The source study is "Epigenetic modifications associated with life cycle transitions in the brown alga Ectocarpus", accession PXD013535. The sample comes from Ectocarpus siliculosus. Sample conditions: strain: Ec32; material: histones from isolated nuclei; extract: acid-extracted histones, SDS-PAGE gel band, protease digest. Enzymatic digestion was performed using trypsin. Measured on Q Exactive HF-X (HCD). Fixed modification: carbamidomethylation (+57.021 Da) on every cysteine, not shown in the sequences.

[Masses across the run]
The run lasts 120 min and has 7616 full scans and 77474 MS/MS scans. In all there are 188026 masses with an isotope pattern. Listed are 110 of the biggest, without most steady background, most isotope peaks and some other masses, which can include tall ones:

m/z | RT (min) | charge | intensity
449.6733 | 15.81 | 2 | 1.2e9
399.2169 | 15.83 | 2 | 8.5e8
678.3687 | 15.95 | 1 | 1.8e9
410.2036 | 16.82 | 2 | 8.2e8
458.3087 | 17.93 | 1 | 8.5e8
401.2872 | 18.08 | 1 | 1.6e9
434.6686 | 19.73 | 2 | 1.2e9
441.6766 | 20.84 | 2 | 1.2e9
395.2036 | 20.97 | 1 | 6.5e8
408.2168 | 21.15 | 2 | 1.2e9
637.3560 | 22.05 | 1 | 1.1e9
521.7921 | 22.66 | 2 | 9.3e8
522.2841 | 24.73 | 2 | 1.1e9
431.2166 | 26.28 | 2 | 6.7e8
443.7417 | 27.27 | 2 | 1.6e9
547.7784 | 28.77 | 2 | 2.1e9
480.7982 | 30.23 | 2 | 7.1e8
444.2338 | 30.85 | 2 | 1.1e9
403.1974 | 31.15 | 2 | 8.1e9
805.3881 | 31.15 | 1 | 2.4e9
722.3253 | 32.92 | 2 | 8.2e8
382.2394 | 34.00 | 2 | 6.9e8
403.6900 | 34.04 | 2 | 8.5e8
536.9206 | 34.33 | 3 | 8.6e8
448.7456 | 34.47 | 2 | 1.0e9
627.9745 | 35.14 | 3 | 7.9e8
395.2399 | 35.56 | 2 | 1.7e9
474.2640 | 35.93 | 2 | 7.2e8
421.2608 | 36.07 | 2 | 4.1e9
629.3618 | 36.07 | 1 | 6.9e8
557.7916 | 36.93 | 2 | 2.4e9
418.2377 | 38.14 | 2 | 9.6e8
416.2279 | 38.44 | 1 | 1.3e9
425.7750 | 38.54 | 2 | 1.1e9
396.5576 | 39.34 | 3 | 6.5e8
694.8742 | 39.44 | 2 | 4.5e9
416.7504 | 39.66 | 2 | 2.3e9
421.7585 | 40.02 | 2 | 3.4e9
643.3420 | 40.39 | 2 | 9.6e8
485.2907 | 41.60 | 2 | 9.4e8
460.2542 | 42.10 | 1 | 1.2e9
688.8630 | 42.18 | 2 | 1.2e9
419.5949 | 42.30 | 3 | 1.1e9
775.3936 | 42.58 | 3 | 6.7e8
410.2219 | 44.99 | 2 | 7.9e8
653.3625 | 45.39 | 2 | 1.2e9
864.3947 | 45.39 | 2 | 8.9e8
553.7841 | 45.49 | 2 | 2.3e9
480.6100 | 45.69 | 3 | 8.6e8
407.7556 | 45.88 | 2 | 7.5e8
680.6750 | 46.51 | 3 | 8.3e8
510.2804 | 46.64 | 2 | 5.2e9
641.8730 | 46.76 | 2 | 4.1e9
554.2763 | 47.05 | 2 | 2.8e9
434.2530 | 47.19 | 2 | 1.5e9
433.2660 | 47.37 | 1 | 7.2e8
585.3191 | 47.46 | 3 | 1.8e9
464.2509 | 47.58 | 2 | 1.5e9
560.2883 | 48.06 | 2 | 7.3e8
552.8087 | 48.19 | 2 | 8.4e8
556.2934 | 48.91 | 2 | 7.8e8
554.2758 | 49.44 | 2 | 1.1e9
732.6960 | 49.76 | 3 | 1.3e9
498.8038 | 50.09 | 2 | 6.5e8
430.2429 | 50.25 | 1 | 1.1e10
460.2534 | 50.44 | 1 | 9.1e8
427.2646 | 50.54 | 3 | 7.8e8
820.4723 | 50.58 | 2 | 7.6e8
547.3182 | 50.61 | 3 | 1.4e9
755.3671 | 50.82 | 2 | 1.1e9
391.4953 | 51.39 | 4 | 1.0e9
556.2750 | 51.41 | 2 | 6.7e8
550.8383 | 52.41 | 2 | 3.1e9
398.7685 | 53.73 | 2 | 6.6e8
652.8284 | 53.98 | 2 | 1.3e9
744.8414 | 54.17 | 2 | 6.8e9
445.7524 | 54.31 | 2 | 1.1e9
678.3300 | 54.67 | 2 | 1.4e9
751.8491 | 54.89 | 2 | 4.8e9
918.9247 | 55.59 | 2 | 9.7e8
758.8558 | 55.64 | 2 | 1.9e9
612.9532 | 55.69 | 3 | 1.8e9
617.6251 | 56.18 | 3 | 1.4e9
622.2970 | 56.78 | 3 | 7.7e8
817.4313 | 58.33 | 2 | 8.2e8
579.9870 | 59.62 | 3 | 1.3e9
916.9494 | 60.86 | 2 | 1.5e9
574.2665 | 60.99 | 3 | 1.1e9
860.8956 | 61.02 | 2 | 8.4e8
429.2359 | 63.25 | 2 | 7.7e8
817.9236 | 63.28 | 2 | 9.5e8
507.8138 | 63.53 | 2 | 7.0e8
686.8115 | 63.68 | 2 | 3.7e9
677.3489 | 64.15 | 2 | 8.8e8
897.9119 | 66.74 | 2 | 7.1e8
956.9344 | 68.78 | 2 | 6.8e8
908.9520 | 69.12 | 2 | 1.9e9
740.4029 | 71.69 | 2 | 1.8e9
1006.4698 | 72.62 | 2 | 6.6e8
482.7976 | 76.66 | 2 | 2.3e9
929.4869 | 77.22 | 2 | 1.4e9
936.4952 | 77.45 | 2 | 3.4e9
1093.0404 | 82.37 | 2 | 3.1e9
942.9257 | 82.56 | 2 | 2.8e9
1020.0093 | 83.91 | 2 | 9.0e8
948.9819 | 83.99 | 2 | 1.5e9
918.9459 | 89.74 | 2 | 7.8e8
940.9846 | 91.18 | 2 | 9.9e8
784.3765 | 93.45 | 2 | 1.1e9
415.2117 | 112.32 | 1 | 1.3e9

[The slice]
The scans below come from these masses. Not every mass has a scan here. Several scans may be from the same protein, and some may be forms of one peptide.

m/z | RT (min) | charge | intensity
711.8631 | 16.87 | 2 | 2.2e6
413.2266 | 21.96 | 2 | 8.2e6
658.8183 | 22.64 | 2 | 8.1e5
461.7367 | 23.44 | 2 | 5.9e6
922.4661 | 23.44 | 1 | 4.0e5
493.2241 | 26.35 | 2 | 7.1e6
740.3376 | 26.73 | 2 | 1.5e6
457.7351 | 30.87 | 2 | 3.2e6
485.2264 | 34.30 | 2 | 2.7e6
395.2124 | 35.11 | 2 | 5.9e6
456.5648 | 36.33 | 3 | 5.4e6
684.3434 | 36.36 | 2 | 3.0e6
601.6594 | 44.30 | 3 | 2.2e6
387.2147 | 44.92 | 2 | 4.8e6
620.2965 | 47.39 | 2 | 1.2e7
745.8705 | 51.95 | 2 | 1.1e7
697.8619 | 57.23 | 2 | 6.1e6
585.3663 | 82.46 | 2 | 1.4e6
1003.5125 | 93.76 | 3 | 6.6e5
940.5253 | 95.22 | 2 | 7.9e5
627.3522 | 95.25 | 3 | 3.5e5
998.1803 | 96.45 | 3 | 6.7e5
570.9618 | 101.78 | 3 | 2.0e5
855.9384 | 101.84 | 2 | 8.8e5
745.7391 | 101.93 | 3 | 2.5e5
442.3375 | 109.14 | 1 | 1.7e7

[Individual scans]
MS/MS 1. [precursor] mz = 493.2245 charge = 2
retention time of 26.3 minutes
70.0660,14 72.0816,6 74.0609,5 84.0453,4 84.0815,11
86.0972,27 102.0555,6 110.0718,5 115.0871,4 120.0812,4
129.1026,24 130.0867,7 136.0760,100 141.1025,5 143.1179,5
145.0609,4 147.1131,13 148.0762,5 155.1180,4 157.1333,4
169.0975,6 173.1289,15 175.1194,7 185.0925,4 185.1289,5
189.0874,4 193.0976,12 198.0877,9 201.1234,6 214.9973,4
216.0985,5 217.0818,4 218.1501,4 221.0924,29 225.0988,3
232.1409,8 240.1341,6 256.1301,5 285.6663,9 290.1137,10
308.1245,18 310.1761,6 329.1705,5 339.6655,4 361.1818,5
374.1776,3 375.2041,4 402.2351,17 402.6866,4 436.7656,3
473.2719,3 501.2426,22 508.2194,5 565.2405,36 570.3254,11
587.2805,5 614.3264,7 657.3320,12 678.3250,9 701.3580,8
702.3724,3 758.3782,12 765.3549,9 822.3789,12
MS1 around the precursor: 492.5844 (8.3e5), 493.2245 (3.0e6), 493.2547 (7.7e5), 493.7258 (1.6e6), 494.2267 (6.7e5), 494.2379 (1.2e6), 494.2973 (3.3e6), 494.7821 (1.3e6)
Call: YGSLGM(+15.99)EGR
Posterior probability: 99%
Ions assigned:
mz,ion
84.0453,E-H2O immonium
86.0972,L/I immonium
102.0555,E immonium
136.0760,Y immonium
145.0609,int(GS)
173.1289,int(SL-CO)
175.1194,y1
193.0976,a2
201.1234,int(SL)
221.0924,b2
232.1409,y2
290.1137,b3-H2O
308.1245,b3
339.6655,y6++
361.1818,y3
374.1776,y7-H2O++
402.6866,y8-H2O++
501.2426,y5-CH4SO
508.2194,y4
565.2405,y5
614.3264,y6-CH4SO
678.3250,y6
701.3580,y7-CH4SO
758.3782,y8-CH4SO
765.3549,y7
822.3789,y8

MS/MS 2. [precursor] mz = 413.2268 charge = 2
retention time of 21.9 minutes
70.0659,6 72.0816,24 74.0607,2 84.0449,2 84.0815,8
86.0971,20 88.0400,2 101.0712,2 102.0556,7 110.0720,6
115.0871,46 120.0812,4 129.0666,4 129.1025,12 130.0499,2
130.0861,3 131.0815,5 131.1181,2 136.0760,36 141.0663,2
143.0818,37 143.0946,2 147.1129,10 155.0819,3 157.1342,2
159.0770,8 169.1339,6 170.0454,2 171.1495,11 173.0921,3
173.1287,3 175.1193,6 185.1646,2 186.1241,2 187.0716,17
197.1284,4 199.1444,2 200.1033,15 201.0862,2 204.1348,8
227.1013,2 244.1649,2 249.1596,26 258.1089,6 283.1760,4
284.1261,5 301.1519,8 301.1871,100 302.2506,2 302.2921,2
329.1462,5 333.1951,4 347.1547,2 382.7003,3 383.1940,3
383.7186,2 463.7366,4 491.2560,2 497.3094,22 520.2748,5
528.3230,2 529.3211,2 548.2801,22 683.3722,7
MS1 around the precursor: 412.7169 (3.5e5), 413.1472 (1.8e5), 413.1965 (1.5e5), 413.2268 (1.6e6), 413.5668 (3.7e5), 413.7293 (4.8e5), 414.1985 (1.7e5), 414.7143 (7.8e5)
Call: AAGEPVPGK
Posterior probability: 99%
Ions assigned:
mz,ion
70.0659,P immonium
72.0816,V immonium
84.0449,E-H2O immonium
84.0815,K-NH3 immonium
101.0712,int(AG-CO)
102.0556,E immonium
115.0871,a2
129.0666,int(AG)
129.1025,y1-H2O
130.0861,y1-NH3
143.0818,b2
147.1129,y1
155.0819,int(PG)
159.0770,int(GE-CO)
169.1339,int(PV-CO)
186.1241,y2-H2O
187.0716,int(GE)
197.1284,int(PV)
200.1033,b3
204.1348,y2
227.1013,int(EP)
249.1596,y5++
258.1089,int(AGE)
283.1760,y3-H2O
284.1261,int(GEP)
301.1519,a4
301.1871,y3
329.1462,b4
383.1940,int(GEPV)
497.3094,y5
683.3722,y7

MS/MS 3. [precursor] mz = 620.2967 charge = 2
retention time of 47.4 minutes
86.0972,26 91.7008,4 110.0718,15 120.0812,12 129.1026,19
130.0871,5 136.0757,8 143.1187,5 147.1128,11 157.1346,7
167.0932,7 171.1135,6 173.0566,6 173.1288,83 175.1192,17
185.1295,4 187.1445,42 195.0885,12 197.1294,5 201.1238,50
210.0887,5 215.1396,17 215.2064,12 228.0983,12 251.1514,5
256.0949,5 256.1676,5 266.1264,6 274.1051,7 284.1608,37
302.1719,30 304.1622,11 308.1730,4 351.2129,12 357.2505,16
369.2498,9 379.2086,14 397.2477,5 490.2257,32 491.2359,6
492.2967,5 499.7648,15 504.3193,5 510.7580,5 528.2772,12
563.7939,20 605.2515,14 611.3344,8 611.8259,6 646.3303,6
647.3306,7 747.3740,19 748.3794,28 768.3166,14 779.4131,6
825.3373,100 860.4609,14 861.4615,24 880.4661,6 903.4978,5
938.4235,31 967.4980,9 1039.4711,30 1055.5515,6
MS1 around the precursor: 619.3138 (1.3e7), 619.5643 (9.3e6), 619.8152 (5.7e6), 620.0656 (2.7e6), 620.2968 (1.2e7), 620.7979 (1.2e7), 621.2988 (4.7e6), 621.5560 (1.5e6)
Call: SLTLGYDGEER
Posterior probability: 99%
Ions assigned:
mz,ion
86.0972,L/I immonium
136.0757,Y immonium
143.1187,int(LG-CO)
171.1135,int(LG)
173.1288,a2
175.1192,y1
187.1445,int(LT-CO)
197.1294,int(LT-H2O)
201.1238,b2
215.1396,int(LT)
284.1608,b3-H2O
302.1719,b3
304.1622,y2
397.2477,b4-H2O
490.2257,y4
605.2515,y5
768.3166,y6
825.3373,y7
938.4235,y8
1039.4711,y9
Apparently also in the isolation window: DGTSTQM(+15.99)FPLK (2+), giving y1 147.1128, b2 173.0566, b3 274.1051, y3 357.2505, y4 504.3193, y6 779.4131, y7 880.4661, y8 967.4980

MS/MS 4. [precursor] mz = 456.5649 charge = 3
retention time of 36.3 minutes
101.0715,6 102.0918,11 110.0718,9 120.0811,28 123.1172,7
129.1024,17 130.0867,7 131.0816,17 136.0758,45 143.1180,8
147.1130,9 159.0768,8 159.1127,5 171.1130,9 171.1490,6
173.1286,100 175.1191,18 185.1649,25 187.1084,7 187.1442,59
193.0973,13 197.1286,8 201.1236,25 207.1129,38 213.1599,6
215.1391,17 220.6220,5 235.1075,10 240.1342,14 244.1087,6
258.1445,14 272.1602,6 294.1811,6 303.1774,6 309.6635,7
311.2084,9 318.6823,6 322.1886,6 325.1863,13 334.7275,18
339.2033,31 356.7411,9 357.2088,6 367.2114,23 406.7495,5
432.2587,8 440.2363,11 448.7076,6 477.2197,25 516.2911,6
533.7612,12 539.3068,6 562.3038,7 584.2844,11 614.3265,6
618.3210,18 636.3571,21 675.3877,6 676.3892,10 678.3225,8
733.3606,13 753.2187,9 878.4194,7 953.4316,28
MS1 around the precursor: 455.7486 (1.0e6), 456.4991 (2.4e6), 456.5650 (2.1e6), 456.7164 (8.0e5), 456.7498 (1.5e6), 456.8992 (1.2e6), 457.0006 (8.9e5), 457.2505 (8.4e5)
Relative to scan 3, the neutral mass is about 128.09 Da heavier. Shared peaks include that scan's b2. Shifted by that mass: scan 3's y2 to 432.2587 (y3 here), y4 to 618.3210 (y5 here), y7 to 953.4316 (y8 here).
Call: SLTLGYDGEERK
Posterior probability: 99%
Ions assigned:
mz,ion
129.1024,y1-H2O
130.0867,y1-NH3
136.0758,Y immonium
147.1130,y1
173.1286,a2
201.1236,b2
272.1602,int(TLG)
309.6635,y5++
432.2587,y3
448.7076,y7++
477.2197,y8++
533.7612,y9++
584.2844,y10++
618.3210,y5
953.4316,y8

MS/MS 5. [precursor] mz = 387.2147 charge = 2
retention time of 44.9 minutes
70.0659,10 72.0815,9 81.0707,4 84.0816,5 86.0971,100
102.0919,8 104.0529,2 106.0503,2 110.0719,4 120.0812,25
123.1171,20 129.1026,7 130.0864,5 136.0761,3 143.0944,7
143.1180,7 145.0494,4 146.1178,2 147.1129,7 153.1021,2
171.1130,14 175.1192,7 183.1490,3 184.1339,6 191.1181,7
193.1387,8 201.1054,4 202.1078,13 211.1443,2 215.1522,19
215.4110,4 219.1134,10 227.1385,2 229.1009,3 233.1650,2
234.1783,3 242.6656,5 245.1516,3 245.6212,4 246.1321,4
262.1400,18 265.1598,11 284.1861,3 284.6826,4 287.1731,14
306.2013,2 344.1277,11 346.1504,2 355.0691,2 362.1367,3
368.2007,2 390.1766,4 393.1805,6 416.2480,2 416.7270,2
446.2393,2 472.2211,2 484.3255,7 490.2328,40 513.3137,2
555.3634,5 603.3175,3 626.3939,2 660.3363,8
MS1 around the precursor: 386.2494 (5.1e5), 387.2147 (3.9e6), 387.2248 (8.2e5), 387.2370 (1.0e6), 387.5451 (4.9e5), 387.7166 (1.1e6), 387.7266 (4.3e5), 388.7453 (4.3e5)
Call: LGLPMDK
Posterior probability: 99%
Ions assigned:
mz,ion
70.0659,P immonium
84.0816,K-NH3 immonium
86.0971,L/I immonium
104.0529,M immonium
129.1026,y1-H2O
130.0864,y1-NH3
143.1180,a2
147.1129,y1
153.1021,b2-H2O
171.1130,b2
183.1490,int(LP-CO)
201.1054,int(PM-CO)
211.1443,int(LP)
229.1009,int(PM)
245.6212,y4++
262.1400,y2
344.1277,int(PMD)
393.1805,y3
472.2211,y4-H2O
490.2328,y4
603.3175,y5
660.3363,y6

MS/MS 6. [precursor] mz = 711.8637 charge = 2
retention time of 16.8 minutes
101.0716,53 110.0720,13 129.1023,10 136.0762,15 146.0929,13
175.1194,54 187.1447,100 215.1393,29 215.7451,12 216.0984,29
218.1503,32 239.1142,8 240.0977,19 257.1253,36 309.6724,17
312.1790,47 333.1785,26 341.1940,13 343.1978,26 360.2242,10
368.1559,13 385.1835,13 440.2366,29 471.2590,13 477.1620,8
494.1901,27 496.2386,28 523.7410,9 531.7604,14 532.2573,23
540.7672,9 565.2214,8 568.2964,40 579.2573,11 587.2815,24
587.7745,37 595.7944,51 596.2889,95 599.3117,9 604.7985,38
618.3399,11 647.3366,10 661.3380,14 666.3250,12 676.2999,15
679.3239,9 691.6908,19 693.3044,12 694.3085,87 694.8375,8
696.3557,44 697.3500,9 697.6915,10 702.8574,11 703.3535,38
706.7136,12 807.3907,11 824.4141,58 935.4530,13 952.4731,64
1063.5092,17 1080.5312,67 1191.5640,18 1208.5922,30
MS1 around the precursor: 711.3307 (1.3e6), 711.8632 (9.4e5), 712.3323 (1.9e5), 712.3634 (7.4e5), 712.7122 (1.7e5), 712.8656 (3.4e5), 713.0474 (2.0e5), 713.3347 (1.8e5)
Call: no peptide assigned

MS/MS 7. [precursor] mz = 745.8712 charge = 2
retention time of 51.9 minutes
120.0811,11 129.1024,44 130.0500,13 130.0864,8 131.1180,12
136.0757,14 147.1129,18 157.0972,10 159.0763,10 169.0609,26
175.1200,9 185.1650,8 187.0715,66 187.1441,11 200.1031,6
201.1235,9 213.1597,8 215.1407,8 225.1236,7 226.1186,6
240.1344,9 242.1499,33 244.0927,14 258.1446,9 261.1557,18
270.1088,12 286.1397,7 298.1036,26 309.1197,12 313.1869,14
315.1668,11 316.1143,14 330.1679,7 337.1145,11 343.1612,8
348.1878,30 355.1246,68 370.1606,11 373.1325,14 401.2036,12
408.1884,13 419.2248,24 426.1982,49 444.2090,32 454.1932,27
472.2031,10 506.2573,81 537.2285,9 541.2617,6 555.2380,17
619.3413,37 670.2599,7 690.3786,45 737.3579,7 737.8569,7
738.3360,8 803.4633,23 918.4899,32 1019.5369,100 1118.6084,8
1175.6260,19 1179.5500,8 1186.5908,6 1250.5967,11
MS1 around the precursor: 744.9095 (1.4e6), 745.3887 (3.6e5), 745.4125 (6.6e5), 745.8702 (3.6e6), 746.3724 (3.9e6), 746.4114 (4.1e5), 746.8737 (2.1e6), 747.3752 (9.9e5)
Call: EGEGVTDLAISASNK
Posterior probability: 99%
Ions assigned:
mz,ion
129.1024,y1-H2O
130.0864,y1-NH3
147.1129,y1
157.0972,int(GV)
159.0763,a2
169.0609,b2-H2O
187.0715,b2
201.1235,int(VT)
240.1344,int(GVT-H2O)
244.0927,int(GEG)
258.1446,int(GVT)
261.1557,y2
286.1397,int(EGV)
298.1036,b3-H2O
316.1143,b3
330.1679,int(TDL)
343.1612,int(GEGV)
348.1878,y3
355.1246,b4-H2O
373.1325,b4
401.2036,int(TDLA)
419.2248,y4
444.2090,a5
454.1932,b5-H2O
472.2031,b5
506.2573,y5
555.2380,b6-H2O
619.3413,y6
690.3786,y7
737.3579,prec-NH3++
737.8569,prec-NH3++ isotope
803.4633,y8
918.4899,y9
1019.5369,y10
1118.6084,y11
1175.6260,y12

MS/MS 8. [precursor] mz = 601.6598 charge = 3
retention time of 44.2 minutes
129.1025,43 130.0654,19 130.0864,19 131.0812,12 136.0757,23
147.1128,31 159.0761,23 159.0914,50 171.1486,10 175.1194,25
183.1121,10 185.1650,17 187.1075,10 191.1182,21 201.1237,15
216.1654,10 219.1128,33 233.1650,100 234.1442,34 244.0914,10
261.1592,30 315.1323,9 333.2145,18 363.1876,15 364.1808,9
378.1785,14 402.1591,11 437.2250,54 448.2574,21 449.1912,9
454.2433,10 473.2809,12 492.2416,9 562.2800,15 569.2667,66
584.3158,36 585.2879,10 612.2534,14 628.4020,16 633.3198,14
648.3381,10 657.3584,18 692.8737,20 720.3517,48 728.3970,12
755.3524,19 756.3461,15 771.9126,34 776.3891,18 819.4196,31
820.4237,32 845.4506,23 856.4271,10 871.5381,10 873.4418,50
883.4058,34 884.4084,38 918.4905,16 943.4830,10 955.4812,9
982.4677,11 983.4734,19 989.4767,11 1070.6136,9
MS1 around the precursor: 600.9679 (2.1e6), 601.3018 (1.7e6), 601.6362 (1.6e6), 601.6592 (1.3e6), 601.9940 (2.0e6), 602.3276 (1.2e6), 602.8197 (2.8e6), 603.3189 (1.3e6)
Call: FLSAAGDAAQDKPVVVSK
Posterior probability: 99%
Ions assigned:
mz,ion
129.1025,y1-H2O
130.0864,y1-NH3
147.1128,y1
233.1650,a2
234.1442,y2
244.0914,int(AGD)
261.1592,b2
315.1323,int(AQD)
333.2145,y3
628.4020,y6
657.3584,y13++
692.8737,y14++
728.3970,y15++
771.9126,y16++
820.4237,b17-NH3++
871.5381,y8
1070.6136,y10
Apparently also in the isolation window: RAPEDWQVVSAAQSEK (3+), giving y3 363.1876, b4 454.2433, y5 562.2800, b5 569.2667, y6 633.3198, y7 720.3517, b6 755.3524, y8 819.4196, b7 883.4058, y9 918.4905, b8 982.4677

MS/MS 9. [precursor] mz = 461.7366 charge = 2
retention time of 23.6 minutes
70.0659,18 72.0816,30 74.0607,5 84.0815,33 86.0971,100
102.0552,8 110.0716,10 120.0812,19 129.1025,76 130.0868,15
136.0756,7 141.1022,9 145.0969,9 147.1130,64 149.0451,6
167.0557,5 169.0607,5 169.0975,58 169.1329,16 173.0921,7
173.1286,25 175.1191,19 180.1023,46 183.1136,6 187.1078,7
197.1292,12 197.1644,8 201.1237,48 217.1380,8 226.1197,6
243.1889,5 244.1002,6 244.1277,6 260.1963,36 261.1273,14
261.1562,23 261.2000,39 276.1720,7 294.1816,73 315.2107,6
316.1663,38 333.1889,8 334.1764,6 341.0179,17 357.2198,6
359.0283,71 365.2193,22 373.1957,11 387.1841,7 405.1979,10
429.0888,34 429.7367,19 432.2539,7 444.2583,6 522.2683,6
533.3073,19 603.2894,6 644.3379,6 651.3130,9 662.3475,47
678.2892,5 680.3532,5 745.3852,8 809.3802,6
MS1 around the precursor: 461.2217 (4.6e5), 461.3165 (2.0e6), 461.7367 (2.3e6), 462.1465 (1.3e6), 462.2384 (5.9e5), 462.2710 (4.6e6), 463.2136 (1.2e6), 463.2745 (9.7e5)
Call: IM(+15.99)ETVASR
Posterior probability: 95%
Ions assigned:
mz,ion
72.0816,V immonium
74.0607,T immonium
86.0971,L/I immonium
102.0552,E immonium
175.1191,y1
197.1292,b2-CH4SO
261.1273,b2
316.1663,y3-NH3
333.1889,y3
373.1957,y7-CH4SO++
405.1979,y7++
429.7367,prec-CH4SO++
432.2539,y4
533.3073,y5
644.3379,y6-H2O
662.3475,y6
745.3852,y7-CH4SO
809.3802,y7

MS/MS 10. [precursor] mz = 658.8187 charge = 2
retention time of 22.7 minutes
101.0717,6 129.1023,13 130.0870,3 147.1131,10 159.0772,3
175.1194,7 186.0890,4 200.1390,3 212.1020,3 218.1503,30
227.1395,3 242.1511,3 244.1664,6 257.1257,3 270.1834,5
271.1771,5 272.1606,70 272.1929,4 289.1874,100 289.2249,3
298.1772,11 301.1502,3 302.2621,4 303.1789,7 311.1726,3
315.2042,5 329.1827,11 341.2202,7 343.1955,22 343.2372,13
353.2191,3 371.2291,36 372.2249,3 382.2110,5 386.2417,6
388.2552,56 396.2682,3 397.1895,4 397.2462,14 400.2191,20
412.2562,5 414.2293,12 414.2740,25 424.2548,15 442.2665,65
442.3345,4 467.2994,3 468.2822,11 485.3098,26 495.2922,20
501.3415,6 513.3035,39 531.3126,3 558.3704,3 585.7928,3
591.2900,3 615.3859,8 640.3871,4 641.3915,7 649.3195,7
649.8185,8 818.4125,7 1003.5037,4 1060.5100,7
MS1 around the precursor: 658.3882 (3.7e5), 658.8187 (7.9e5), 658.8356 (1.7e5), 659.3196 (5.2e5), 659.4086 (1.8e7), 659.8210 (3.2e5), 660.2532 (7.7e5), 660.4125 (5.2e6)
Call: AGQGGGAGGLASSGGGR
Posterior probability: 35%
Not ruled out: KAELCCRHSR (5%)
Ions assigned for the first candidate:
mz,ion
101.0717,a2
175.1194,y1
257.1257,b3
585.7928,y15-H2O++
591.2900,y7
649.8185,prec-H2O++
818.4125,y10
1003.5037,y13
1060.5100,y14

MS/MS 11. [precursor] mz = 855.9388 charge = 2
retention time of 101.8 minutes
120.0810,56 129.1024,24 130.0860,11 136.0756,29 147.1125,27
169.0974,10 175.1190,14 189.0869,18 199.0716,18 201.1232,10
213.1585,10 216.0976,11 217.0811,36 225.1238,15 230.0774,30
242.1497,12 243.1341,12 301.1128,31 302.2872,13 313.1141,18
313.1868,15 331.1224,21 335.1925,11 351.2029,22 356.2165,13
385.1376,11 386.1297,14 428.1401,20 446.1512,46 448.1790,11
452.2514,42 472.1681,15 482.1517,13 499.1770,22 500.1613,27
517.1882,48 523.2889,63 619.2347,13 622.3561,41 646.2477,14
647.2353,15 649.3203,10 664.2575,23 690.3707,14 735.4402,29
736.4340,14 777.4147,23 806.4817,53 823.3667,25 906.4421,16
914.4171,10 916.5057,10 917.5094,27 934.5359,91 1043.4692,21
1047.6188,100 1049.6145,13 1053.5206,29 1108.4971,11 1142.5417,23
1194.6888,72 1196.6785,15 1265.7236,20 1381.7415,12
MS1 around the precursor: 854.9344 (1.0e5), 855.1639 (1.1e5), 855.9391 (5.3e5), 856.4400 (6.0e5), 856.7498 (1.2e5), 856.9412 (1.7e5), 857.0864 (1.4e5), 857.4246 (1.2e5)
Call: DTNDAFIQALVATGFK
Posterior probability: 99%
Ions assigned:
mz,ion
120.0810,F immonium
129.1024,y1-H2O
130.0860,y1-NH3
147.1125,y1
189.0869,a2
199.0716,b2-H2O
213.1585,int(LV)
216.0976,int(TN)
217.0811,b2
230.0774,int(ND)
242.1497,int(IQ)
301.1128,int(NDA)
313.1141,b3-H2O
313.1868,int(IQA)
331.1224,b3
351.2029,y3
428.1401,b4-H2O
446.1512,b4
452.2514,y4
499.1770,b5-H2O
500.1613,b5-NH3
517.1882,b5
523.2889,y5
622.3561,y6
646.2477,b6-H2O
647.2353,b6-NH3
664.2575,b6
735.4402,y7
806.4817,y8
917.5094,y9-NH3
934.5359,y9
1047.6188,y10
1194.6888,y11
1265.7236,y12

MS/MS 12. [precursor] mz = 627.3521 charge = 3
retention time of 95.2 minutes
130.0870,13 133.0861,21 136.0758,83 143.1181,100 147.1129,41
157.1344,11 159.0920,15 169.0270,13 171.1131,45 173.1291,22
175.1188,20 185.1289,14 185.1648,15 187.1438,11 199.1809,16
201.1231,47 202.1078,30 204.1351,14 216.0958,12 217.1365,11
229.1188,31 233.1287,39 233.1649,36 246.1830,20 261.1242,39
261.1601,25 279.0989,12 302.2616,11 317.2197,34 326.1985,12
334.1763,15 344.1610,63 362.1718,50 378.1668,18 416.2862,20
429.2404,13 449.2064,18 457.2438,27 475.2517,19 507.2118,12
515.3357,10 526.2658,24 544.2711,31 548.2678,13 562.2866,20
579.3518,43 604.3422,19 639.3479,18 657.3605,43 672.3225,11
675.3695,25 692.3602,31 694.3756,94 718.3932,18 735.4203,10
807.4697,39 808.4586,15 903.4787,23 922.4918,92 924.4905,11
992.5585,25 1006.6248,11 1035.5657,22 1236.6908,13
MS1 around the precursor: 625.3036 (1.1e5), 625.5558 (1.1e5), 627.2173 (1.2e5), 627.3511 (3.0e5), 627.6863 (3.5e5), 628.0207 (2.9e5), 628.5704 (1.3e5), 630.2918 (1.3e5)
Call: AVPYTISLLDIDYVAVK
Posterior probability: 99%
Ions assigned:
mz,ion
130.0870,y1-NH3
136.0758,Y immonium
143.1181,a2
147.1129,y1
171.1131,b2
246.1830,y2
317.2197,y3
334.1763,int(YVA)
344.1610,int(PYT-H2O)
362.1718,int(PYT)
378.1668,int(DYV)
416.2862,y4
449.2064,int(DYVA)
507.2118,int(DIDY)
562.2866,int(PYTIS)
579.3518,y5
675.3695,int(PYTISL)
694.3756,y6
807.4697,y7
922.4918,y8
1035.5657,y9

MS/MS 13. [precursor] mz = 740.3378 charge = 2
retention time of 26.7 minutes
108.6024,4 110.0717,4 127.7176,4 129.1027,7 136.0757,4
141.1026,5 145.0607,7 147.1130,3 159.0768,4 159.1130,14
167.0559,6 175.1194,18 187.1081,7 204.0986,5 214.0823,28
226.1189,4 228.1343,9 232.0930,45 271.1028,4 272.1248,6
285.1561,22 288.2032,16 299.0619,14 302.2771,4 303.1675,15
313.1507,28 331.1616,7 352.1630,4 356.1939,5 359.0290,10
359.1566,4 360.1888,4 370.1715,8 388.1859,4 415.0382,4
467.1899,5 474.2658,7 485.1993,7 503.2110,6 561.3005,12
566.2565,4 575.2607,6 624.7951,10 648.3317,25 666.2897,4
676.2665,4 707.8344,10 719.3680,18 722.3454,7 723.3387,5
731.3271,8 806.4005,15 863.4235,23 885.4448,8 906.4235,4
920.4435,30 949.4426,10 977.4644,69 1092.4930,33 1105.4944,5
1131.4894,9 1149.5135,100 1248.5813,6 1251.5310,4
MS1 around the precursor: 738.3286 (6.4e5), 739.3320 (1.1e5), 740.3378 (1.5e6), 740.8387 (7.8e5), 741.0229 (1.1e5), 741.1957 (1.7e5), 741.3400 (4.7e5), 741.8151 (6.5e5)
Call: GVSSGDAAETSQQSR
Posterior probability: 85%
Ions assigned:
mz,ion
129.1027,a2
145.0607,int(SG)
159.1130,int(VS-CO)
175.1194,y1
187.1081,int(VS)
214.0823,int(SSG-H2O)
226.1189,b3-H2O
232.0930,int(SSG)
272.1248,int(AAE)
303.1675,a4
313.1507,b4-H2O
331.1616,b4
360.1888,a5
370.1715,b5-H2O
388.1859,b5
485.1993,b6-H2O
503.2110,b6
566.2565,y11-H2O++
575.2607,y11++
731.3271,prec-H2O++
906.4235,y8
977.4644,y9
1092.4930,y10
1149.5135,y11

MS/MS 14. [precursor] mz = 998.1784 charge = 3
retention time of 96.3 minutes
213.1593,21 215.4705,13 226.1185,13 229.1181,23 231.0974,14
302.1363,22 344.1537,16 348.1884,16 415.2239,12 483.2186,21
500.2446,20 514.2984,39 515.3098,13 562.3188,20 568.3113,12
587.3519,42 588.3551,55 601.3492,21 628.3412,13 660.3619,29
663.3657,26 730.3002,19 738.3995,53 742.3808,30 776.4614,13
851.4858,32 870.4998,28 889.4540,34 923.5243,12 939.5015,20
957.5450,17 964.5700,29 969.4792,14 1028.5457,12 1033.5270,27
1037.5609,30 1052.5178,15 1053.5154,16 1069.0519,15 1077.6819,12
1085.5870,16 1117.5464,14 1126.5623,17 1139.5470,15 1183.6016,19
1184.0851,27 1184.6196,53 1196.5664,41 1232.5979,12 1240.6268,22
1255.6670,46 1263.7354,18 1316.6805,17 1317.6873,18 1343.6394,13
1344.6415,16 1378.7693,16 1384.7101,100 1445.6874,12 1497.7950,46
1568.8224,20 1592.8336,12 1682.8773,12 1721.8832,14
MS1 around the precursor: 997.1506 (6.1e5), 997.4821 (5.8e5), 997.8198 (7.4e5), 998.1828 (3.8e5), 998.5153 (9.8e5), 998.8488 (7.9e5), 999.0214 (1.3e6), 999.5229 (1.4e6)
Call: VLTEALDNAGMGVEDVDWLLLHQANIR
Posterior probability: 98%
Ions assigned:
mz,ion
213.1593,b2
302.1363,int(TEA)
601.3492,y5
738.3995,y6
851.4858,y7
939.5015,y16++
964.5700,y8
1033.5270,y18++
1069.0519,y19++
1117.5464,y20-NH3++
1183.6016,y21++
1263.7354,y10
1344.6415,b25-NH3++
1378.7693,y11
1592.8336,y13
1721.8832,y14
Apparently also in the isolation window: VEEADWPDSLEEM(+15.99)TFGSYFNNPIER (3+), giving b2 229.1181, y4 514.2984, y5 628.3412, b6 730.3002, y6 742.3808, y7 889.4540, y8 1052.5178, y9 1139.5470, y10 1196.5664, y11 1343.6394

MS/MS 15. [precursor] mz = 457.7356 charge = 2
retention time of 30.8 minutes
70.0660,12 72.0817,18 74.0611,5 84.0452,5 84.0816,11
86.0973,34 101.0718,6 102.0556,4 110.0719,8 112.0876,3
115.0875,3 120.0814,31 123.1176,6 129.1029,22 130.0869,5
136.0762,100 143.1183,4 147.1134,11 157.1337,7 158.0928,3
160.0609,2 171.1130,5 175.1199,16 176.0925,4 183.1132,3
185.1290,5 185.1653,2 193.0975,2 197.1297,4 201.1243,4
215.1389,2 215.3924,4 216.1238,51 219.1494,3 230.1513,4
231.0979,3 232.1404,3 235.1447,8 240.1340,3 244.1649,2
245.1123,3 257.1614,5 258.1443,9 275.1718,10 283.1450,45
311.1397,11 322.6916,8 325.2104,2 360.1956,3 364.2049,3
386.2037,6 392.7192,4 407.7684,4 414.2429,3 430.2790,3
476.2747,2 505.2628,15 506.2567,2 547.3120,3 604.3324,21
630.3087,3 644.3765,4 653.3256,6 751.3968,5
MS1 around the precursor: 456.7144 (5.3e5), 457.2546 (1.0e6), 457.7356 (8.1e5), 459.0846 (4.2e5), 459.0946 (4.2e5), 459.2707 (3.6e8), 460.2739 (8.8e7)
Call: YFVTEQK
Posterior probability: 90%
Ions assigned:
mz,ion
72.0817,V immonium
74.0611,T immonium
84.0452,E-H2O immonium
84.0816,K-NH3 immonium
101.0718,Q immonium
102.0556,E immonium
120.0814,F immonium
129.1029,y1-H2O
130.0869,y1-NH3
136.0762,Y immonium
147.1134,y1
183.1132,int(VT-H2O)
201.1243,int(VT)
231.0979,int(TE)
257.1614,y2-H2O
258.1443,y2-NH3
275.1718,y2
283.1450,a2
311.1397,b2
386.2037,y3-H2O
505.2628,y4
604.3324,y5
751.3968,y6

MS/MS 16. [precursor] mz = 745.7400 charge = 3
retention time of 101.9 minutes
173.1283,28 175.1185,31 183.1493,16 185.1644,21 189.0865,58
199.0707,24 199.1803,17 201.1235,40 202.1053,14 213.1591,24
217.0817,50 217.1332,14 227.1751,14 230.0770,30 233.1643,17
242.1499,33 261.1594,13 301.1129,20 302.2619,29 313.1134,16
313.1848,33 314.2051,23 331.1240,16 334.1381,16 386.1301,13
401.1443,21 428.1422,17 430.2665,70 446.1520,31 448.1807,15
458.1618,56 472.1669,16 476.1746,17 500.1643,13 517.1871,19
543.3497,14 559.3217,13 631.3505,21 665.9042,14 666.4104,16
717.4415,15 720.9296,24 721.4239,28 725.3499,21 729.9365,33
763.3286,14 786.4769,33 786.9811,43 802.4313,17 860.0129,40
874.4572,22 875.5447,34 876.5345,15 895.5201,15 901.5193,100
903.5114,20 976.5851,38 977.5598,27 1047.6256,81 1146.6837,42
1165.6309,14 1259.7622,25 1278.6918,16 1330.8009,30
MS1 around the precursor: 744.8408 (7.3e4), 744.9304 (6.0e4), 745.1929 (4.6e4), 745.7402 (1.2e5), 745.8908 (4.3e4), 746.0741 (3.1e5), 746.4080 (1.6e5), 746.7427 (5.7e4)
Against scan 11, this peptide measures about 524.34 Da heavier. The peaks in common include scan 11's b2, b3, b4 and b5. Shifted by that mass: scan 11's y3 to 875.5447 (y8 here), y4 to 976.5851 (y9 here), y5 to 1047.6256 (y10 here), y6 to 1146.6837 (y11 here), y7 to 1259.7622 (y12 here).
Call: DTNDAFIQALVATGFKLPSVK
Posterior probability: 99%
Ions assigned:
mz,ion
185.1644,int(LV-CO)
189.0865,a2
199.0707,b2-H2O
213.1591,int(LV)
217.0817,b2
230.0770,int(ND)
233.1643,int(FI-CO)
242.1499,int(IQ)
261.1594,int(FI)
301.1129,int(NDA)
313.1134,b3-H2O
313.1848,int(IQA)
331.1240,b3
334.1381,int(DAF)
428.1422,b4-H2O
430.2665,y4
446.1520,b4
448.1807,int(NDAF)
500.1643,b5-NH3
517.1871,b5
543.3497,y5
665.9042,y13++
666.4104,y13++ isotope
720.9296,y14-H2O++
721.4239,y14-NH3++
729.9365,y14++
786.4769,y15++
786.9811,y15++ isotope
860.0129,y16++
875.5447,y8
895.5201,y17++
976.5851,y9
1047.6256,y10
1146.6837,y11
1259.7622,y12
1330.8009,y13

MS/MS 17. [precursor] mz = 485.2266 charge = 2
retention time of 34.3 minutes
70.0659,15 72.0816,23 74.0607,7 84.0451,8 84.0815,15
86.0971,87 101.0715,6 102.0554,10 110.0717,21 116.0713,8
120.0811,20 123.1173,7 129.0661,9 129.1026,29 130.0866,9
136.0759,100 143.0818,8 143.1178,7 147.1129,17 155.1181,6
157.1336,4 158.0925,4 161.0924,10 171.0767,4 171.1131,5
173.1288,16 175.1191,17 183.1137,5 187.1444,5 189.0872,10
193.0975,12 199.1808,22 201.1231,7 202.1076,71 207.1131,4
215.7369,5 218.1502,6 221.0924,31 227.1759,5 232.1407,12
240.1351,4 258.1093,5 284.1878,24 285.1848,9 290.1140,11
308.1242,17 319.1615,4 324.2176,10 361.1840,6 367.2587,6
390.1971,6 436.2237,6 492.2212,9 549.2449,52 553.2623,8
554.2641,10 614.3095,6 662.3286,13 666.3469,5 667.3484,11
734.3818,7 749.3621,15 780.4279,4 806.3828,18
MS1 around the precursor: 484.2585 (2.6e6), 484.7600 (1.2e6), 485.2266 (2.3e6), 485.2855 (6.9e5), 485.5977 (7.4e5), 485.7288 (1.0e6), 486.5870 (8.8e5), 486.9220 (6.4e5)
Against scan 1, this peptide measures about 16.00 Da lighter. The peaks in common include that scan's b2, b3, y1, y2 and y3. Moved by the same mass: that scan's y4 to 492.2212, y5 to 549.2449, y6 to 662.3286, y7 to 749.3621, y8 to 806.3828.
Call: YGSLGMEGR
Posterior probability: 99%
Ions assigned:
mz,ion
84.0451,E-H2O immonium
86.0971,L/I immonium
102.0554,E immonium
136.0759,Y immonium
143.1178,int(LG-CO)
158.0925,y1-NH3
171.1131,int(LG)
173.1288,int(SL-CO)
175.1191,y1
183.1137,int(SL-H2O)
193.0975,a2
201.1231,int(SL)
221.0924,b2
232.1407,y2
290.1140,b3-H2O
308.1242,b3
361.1840,y3
492.2212,y4
549.2449,y5
662.3286,y6
749.3621,y7
806.3828,y8
Apparently also in the isolation window: STIIYAGDK (2+), giving y1 147.1129, b2 189.0872, y3 319.1615, y4 390.1971, y5 553.2623, y6 666.3469

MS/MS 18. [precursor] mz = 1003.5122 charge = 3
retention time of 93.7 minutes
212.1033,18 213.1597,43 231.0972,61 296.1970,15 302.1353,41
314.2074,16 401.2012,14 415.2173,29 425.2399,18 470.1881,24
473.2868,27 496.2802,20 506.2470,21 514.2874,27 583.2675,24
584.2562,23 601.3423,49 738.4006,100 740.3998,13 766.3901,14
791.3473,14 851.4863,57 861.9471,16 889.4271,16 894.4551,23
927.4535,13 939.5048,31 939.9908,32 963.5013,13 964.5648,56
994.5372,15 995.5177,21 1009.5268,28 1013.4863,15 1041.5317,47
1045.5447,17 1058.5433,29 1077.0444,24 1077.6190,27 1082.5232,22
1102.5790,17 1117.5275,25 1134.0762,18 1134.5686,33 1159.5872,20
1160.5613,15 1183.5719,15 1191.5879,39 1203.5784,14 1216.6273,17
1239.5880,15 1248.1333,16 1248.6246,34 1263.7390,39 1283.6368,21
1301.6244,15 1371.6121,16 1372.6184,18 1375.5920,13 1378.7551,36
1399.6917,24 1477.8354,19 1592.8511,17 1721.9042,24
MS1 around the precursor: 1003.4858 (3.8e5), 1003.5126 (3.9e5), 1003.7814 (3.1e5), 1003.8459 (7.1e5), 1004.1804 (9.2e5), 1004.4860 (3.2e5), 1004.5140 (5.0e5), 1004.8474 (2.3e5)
Compared with scan 14, this peptide measures about 16.00 Da heavier. Shared peaks include scan 14's y6, y7, y8, y10, y11, y13, y14 and y16++. Moved by the same mass, divided by the ion's charge: that scan's y18++ to 1041.5317, y19++ to 1077.0444, y21++ to 1191.5879.
Call: VLTEALDNAGM(+15.99)GVEDVDWLLLHQANIR
Posterior probability: 99%
Ions assigned:
mz,ion
213.1597,b2
231.0972,int(TE)
296.1970,b3-H2O
302.1353,int(TEA)
314.2074,b3
415.2173,int(LTEA)
425.2399,b4-H2O
473.2868,y4
496.2802,b5-H2O
514.2874,b5
601.3423,y5
738.4006,y6
851.4863,y7
939.5048,y16++
964.5648,y8
1009.5268,y18-CH4SO++
1041.5317,y18++
1077.0444,y19++
1134.0762,y20++
1134.5686,y20++ isotope
1159.5872,y21-CH4SO++
1191.5879,y21++
1239.5880,y22-NH3++
1248.1333,y22++
1248.6246,y22++ isotope
1263.7390,y10
1283.6368,y23++
1378.7551,y11
1477.8354,y12
1592.8511,y13
1721.9042,y14
Apparently also in the isolation window: NPEEIPFTSTGAEYVCESTGAFLTEEK (3+), giving b2 212.1033, b4 470.1881, y4 506.2470, y8 894.4551, y12 1371.6121

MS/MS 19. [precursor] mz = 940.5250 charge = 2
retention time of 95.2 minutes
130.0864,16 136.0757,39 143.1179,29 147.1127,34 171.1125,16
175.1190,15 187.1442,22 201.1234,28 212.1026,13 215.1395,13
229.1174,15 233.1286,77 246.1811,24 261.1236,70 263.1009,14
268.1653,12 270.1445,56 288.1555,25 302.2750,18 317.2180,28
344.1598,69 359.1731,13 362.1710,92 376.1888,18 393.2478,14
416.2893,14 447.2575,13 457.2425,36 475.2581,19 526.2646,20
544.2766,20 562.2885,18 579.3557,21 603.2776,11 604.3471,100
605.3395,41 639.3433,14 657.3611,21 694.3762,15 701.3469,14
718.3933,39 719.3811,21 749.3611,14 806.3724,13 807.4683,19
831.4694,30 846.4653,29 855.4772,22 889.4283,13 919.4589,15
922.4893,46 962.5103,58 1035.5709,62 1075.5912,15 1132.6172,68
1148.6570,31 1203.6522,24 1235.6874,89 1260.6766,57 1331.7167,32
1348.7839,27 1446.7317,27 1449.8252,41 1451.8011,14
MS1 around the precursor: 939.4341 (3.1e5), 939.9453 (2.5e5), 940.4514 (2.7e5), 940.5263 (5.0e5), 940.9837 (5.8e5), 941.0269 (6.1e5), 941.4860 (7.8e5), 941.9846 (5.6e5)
Same neutral mass as scan 12, in a different charge state and at about the same time. The peaks in common include that scan's y2, y3, y4, y5, y6, y7, y8 and y9.
Call: AVPYTISLLDIDYVAVK
Posterior probability: 99%
Ions assigned:
mz,ion
130.0864,y1-NH3
136.0757,Y immonium
143.1179,a2
147.1127,y1
171.1125,b2
246.1811,y2
268.1653,b3
317.2180,y3
344.1598,int(PYT-H2O)
362.1710,int(PYT)
416.2893,y4
475.2581,int(PYTI)
562.2885,int(PYTIS)
579.3557,y5
694.3762,y6
807.4683,y7
846.4653,y15-H2O++
855.4772,y15++
922.4893,y8
1035.5709,y9
1148.6570,y10
1235.6874,y11
1348.7839,y12
1449.8252,y13
Apparently also in the isolation window: SSIFDAGAGIMLNPNFVK (2+), giving b3 288.1555, y3 393.2478, y5 604.3471, y6 718.3933, b9 806.3724, y7 831.4694, y8 962.5103, y9 1075.5912, y10 1132.6172, y11 1203.6522, y12 1260.6766, y13 1331.7167, y14 1446.7317

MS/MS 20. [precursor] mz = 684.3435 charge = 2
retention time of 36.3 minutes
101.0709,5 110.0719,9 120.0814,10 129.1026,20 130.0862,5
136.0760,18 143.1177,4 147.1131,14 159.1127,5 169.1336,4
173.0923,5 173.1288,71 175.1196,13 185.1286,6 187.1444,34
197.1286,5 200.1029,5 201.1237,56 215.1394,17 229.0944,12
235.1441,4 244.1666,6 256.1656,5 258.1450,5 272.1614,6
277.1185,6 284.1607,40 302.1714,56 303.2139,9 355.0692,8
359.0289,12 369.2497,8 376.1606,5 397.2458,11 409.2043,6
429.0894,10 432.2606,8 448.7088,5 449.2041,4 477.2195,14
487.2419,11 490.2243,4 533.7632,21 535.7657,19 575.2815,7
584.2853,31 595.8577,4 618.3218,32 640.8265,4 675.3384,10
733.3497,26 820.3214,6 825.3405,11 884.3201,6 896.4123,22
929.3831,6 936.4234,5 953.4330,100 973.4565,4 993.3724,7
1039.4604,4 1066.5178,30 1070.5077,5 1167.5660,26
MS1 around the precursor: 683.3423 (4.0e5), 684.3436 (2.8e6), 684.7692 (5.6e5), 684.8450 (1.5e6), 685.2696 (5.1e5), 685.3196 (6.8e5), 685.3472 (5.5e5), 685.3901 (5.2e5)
The same neutral mass as scan 4, at another charge and at about the same time. The peaks in common include that scan's y1, y3, y5, y7++, y8, y8++, y9++ and y10++.
Call: SLTLGYDGEERK
Posterior probability: 99%
Ions assigned:
mz,ion
129.1026,y1-H2O
130.0862,y1-NH3
136.0760,Y immonium
147.1131,y1
173.1288,a2
187.1444,int(LT-CO)
197.1286,int(LT-H2O)
201.1237,b2
215.1394,int(LT)
272.1614,int(TLG)
284.1607,b3-H2O
302.1714,b3
303.2139,y2
397.2458,b4-H2O
432.2606,y3
448.7088,y7++
449.2041,int(LGYD)
477.2195,y8++
533.7632,y9++
575.2815,y10-H2O++
584.2853,y10++
618.3218,y5
640.8265,y11++
675.3384,prec-H2O++
733.3497,y6
896.4123,y7
936.4234,b9
953.4330,y8
1066.5178,y9
1167.5660,y10

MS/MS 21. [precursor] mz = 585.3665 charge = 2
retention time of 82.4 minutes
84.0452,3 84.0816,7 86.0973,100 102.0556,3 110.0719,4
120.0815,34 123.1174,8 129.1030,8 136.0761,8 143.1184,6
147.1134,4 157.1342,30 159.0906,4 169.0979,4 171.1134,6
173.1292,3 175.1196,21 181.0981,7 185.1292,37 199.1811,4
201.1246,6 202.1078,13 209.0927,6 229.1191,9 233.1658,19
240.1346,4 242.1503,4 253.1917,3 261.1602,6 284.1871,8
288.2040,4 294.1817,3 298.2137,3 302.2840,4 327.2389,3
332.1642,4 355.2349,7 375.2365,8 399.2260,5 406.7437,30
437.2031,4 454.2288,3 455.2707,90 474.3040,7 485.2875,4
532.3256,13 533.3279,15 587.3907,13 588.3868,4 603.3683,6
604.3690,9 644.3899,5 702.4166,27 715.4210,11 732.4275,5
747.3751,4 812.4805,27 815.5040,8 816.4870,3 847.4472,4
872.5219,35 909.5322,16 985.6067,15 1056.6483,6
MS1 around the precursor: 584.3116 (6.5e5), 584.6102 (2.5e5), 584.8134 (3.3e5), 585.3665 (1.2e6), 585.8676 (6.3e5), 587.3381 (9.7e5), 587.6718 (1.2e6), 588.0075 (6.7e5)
Call: LALGIDLVSIR
Posterior probability: 99%
Ions assigned:
mz,ion
86.0973,L/I immonium
143.1184,int(LG-CO)
157.1342,a2
171.1134,int(LG)
173.1292,int(SI-CO)
175.1196,y1
185.1292,b2
201.1246,int(SI)
229.1191,int(ID)
242.1503,int(ALG)
288.2040,y2
298.2137,b3
327.2389,a4
355.2349,b4
375.2365,y3
399.2260,int(LGID)
474.3040,y4
587.3907,y5
702.4166,y6
815.5040,y7
872.5219,y8
985.6067,y9
1056.6483,y10

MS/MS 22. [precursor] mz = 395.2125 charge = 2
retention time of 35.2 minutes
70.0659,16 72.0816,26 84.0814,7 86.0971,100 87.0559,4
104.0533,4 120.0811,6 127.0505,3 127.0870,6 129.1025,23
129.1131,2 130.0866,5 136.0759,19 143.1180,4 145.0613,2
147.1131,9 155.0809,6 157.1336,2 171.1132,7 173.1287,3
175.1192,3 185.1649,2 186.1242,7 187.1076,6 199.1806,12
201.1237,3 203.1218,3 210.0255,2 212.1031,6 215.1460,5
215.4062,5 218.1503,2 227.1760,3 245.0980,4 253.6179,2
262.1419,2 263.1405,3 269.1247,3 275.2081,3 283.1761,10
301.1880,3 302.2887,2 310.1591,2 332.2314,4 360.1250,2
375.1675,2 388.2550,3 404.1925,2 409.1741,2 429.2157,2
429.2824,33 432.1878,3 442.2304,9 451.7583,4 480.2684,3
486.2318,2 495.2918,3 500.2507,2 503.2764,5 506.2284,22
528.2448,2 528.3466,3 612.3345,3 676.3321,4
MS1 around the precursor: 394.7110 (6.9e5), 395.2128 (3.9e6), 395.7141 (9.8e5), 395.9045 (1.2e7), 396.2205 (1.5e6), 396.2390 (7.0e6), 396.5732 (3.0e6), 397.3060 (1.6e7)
Against scan 5, the neutral mass is about 16.00 Da heavier. Recurring here: that scan's b2, y1 and y2. Shifted by that mass, divided by the ion's charge: scan 5's y3 to 409.1741, y4 to 506.2284, y4++ to 253.6179, y6 to 676.3321.
Call: LGLPM(+15.99)DK
Posterior probability: 99%
Ions assigned:
mz,ion
70.0659,P immonium
84.0814,K-NH3 immonium
86.0971,L/I immonium
104.0533,M immonium
129.1025,y1-H2O
130.0866,y1-NH3
143.1180,a2
147.1131,y1
171.1132,b2
253.6179,y4++
262.1419,y2
310.1591,y5++
360.1250,int(PM(+15.99)D)
409.1741,y3
442.2304,y4-CH4SO
506.2284,y4
612.3345,y6-CH4SO
676.3321,y6

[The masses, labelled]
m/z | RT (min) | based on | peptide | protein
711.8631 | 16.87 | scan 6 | no label | -
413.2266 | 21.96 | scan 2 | AAGEPVPGK | KAS
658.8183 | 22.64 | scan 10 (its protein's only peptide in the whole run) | AGQGGGAGGLASSGGGR (only a guess) | ENTH domain-containing protein (D7FKD3), if the peptide is right (rests on one peptide)
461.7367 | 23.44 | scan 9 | IM(+15.99)ETVASR | KAS
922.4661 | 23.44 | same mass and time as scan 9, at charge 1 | IM(+15.99)ETVASR | KAS
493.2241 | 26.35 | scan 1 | YGSLGM(+15.99)EGR | KAS
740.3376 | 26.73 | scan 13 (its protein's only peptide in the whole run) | GVSSGDAAETSQQSR | SBP2 (rests on one peptide)
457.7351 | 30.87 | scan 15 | YFVTEQK | PYR1-3
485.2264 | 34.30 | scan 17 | YGSLGMEGR | KAS
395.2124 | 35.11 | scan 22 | LGLPM(+15.99)DK | KAS
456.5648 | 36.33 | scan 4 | SLTLGYDGEERK | KAS
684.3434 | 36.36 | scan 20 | SLTLGYDGEERK | KAS
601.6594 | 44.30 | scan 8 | FLSAAGDAAQDKPVVVSK | PYR1-3
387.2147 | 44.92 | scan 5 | LGLPMDK | KAS
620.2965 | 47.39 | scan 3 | SLTLGYDGEER | KAS
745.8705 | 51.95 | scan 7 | EGEGVTDLAISASNK | KAS
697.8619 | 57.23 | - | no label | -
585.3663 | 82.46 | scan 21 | LALGIDLVSIR | PYR1-3
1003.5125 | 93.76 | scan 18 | VLTEALDNAGM(+15.99)GVEDVDWLLLHQANIR | KAS
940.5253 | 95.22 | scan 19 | AVPYTISLLDIDYVAVK | PYR1-3
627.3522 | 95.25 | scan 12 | AVPYTISLLDIDYVAVK | PYR1-3
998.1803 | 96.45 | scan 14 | VLTEALDNAGMGVEDVDWLLLHQANIR | KAS
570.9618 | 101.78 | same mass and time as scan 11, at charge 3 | DTNDAFIQALVATGFK | PYR1-3
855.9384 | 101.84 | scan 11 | DTNDAFIQALVATGFK | PYR1-3
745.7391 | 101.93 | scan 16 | DTNDAFIQALVATGFKLPSVK | PYR1-3
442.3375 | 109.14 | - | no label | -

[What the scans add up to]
- Scans 1, 2, 3, 4, 5, 7, 9, 14, 17, 18, 20 and 22: 8 peptides of beta-ketoacyl-[acyl-carrier-protein] synthase III (KAS, D8LRQ3). These scans cover residues 62-70, 119-133, 262-273, 285-293 and 306-347 of its 402 residues.
- Scans 8, 11, 12, 15, 16, 19 and 21: 6 peptides of Multifunctional pyrimidine synthesis protein (PYR1-3, D7FRF3). These scans cover residues 48-54, 562-572, 969-986, 1106-1122 and 1154-1174 of its 1331 residues.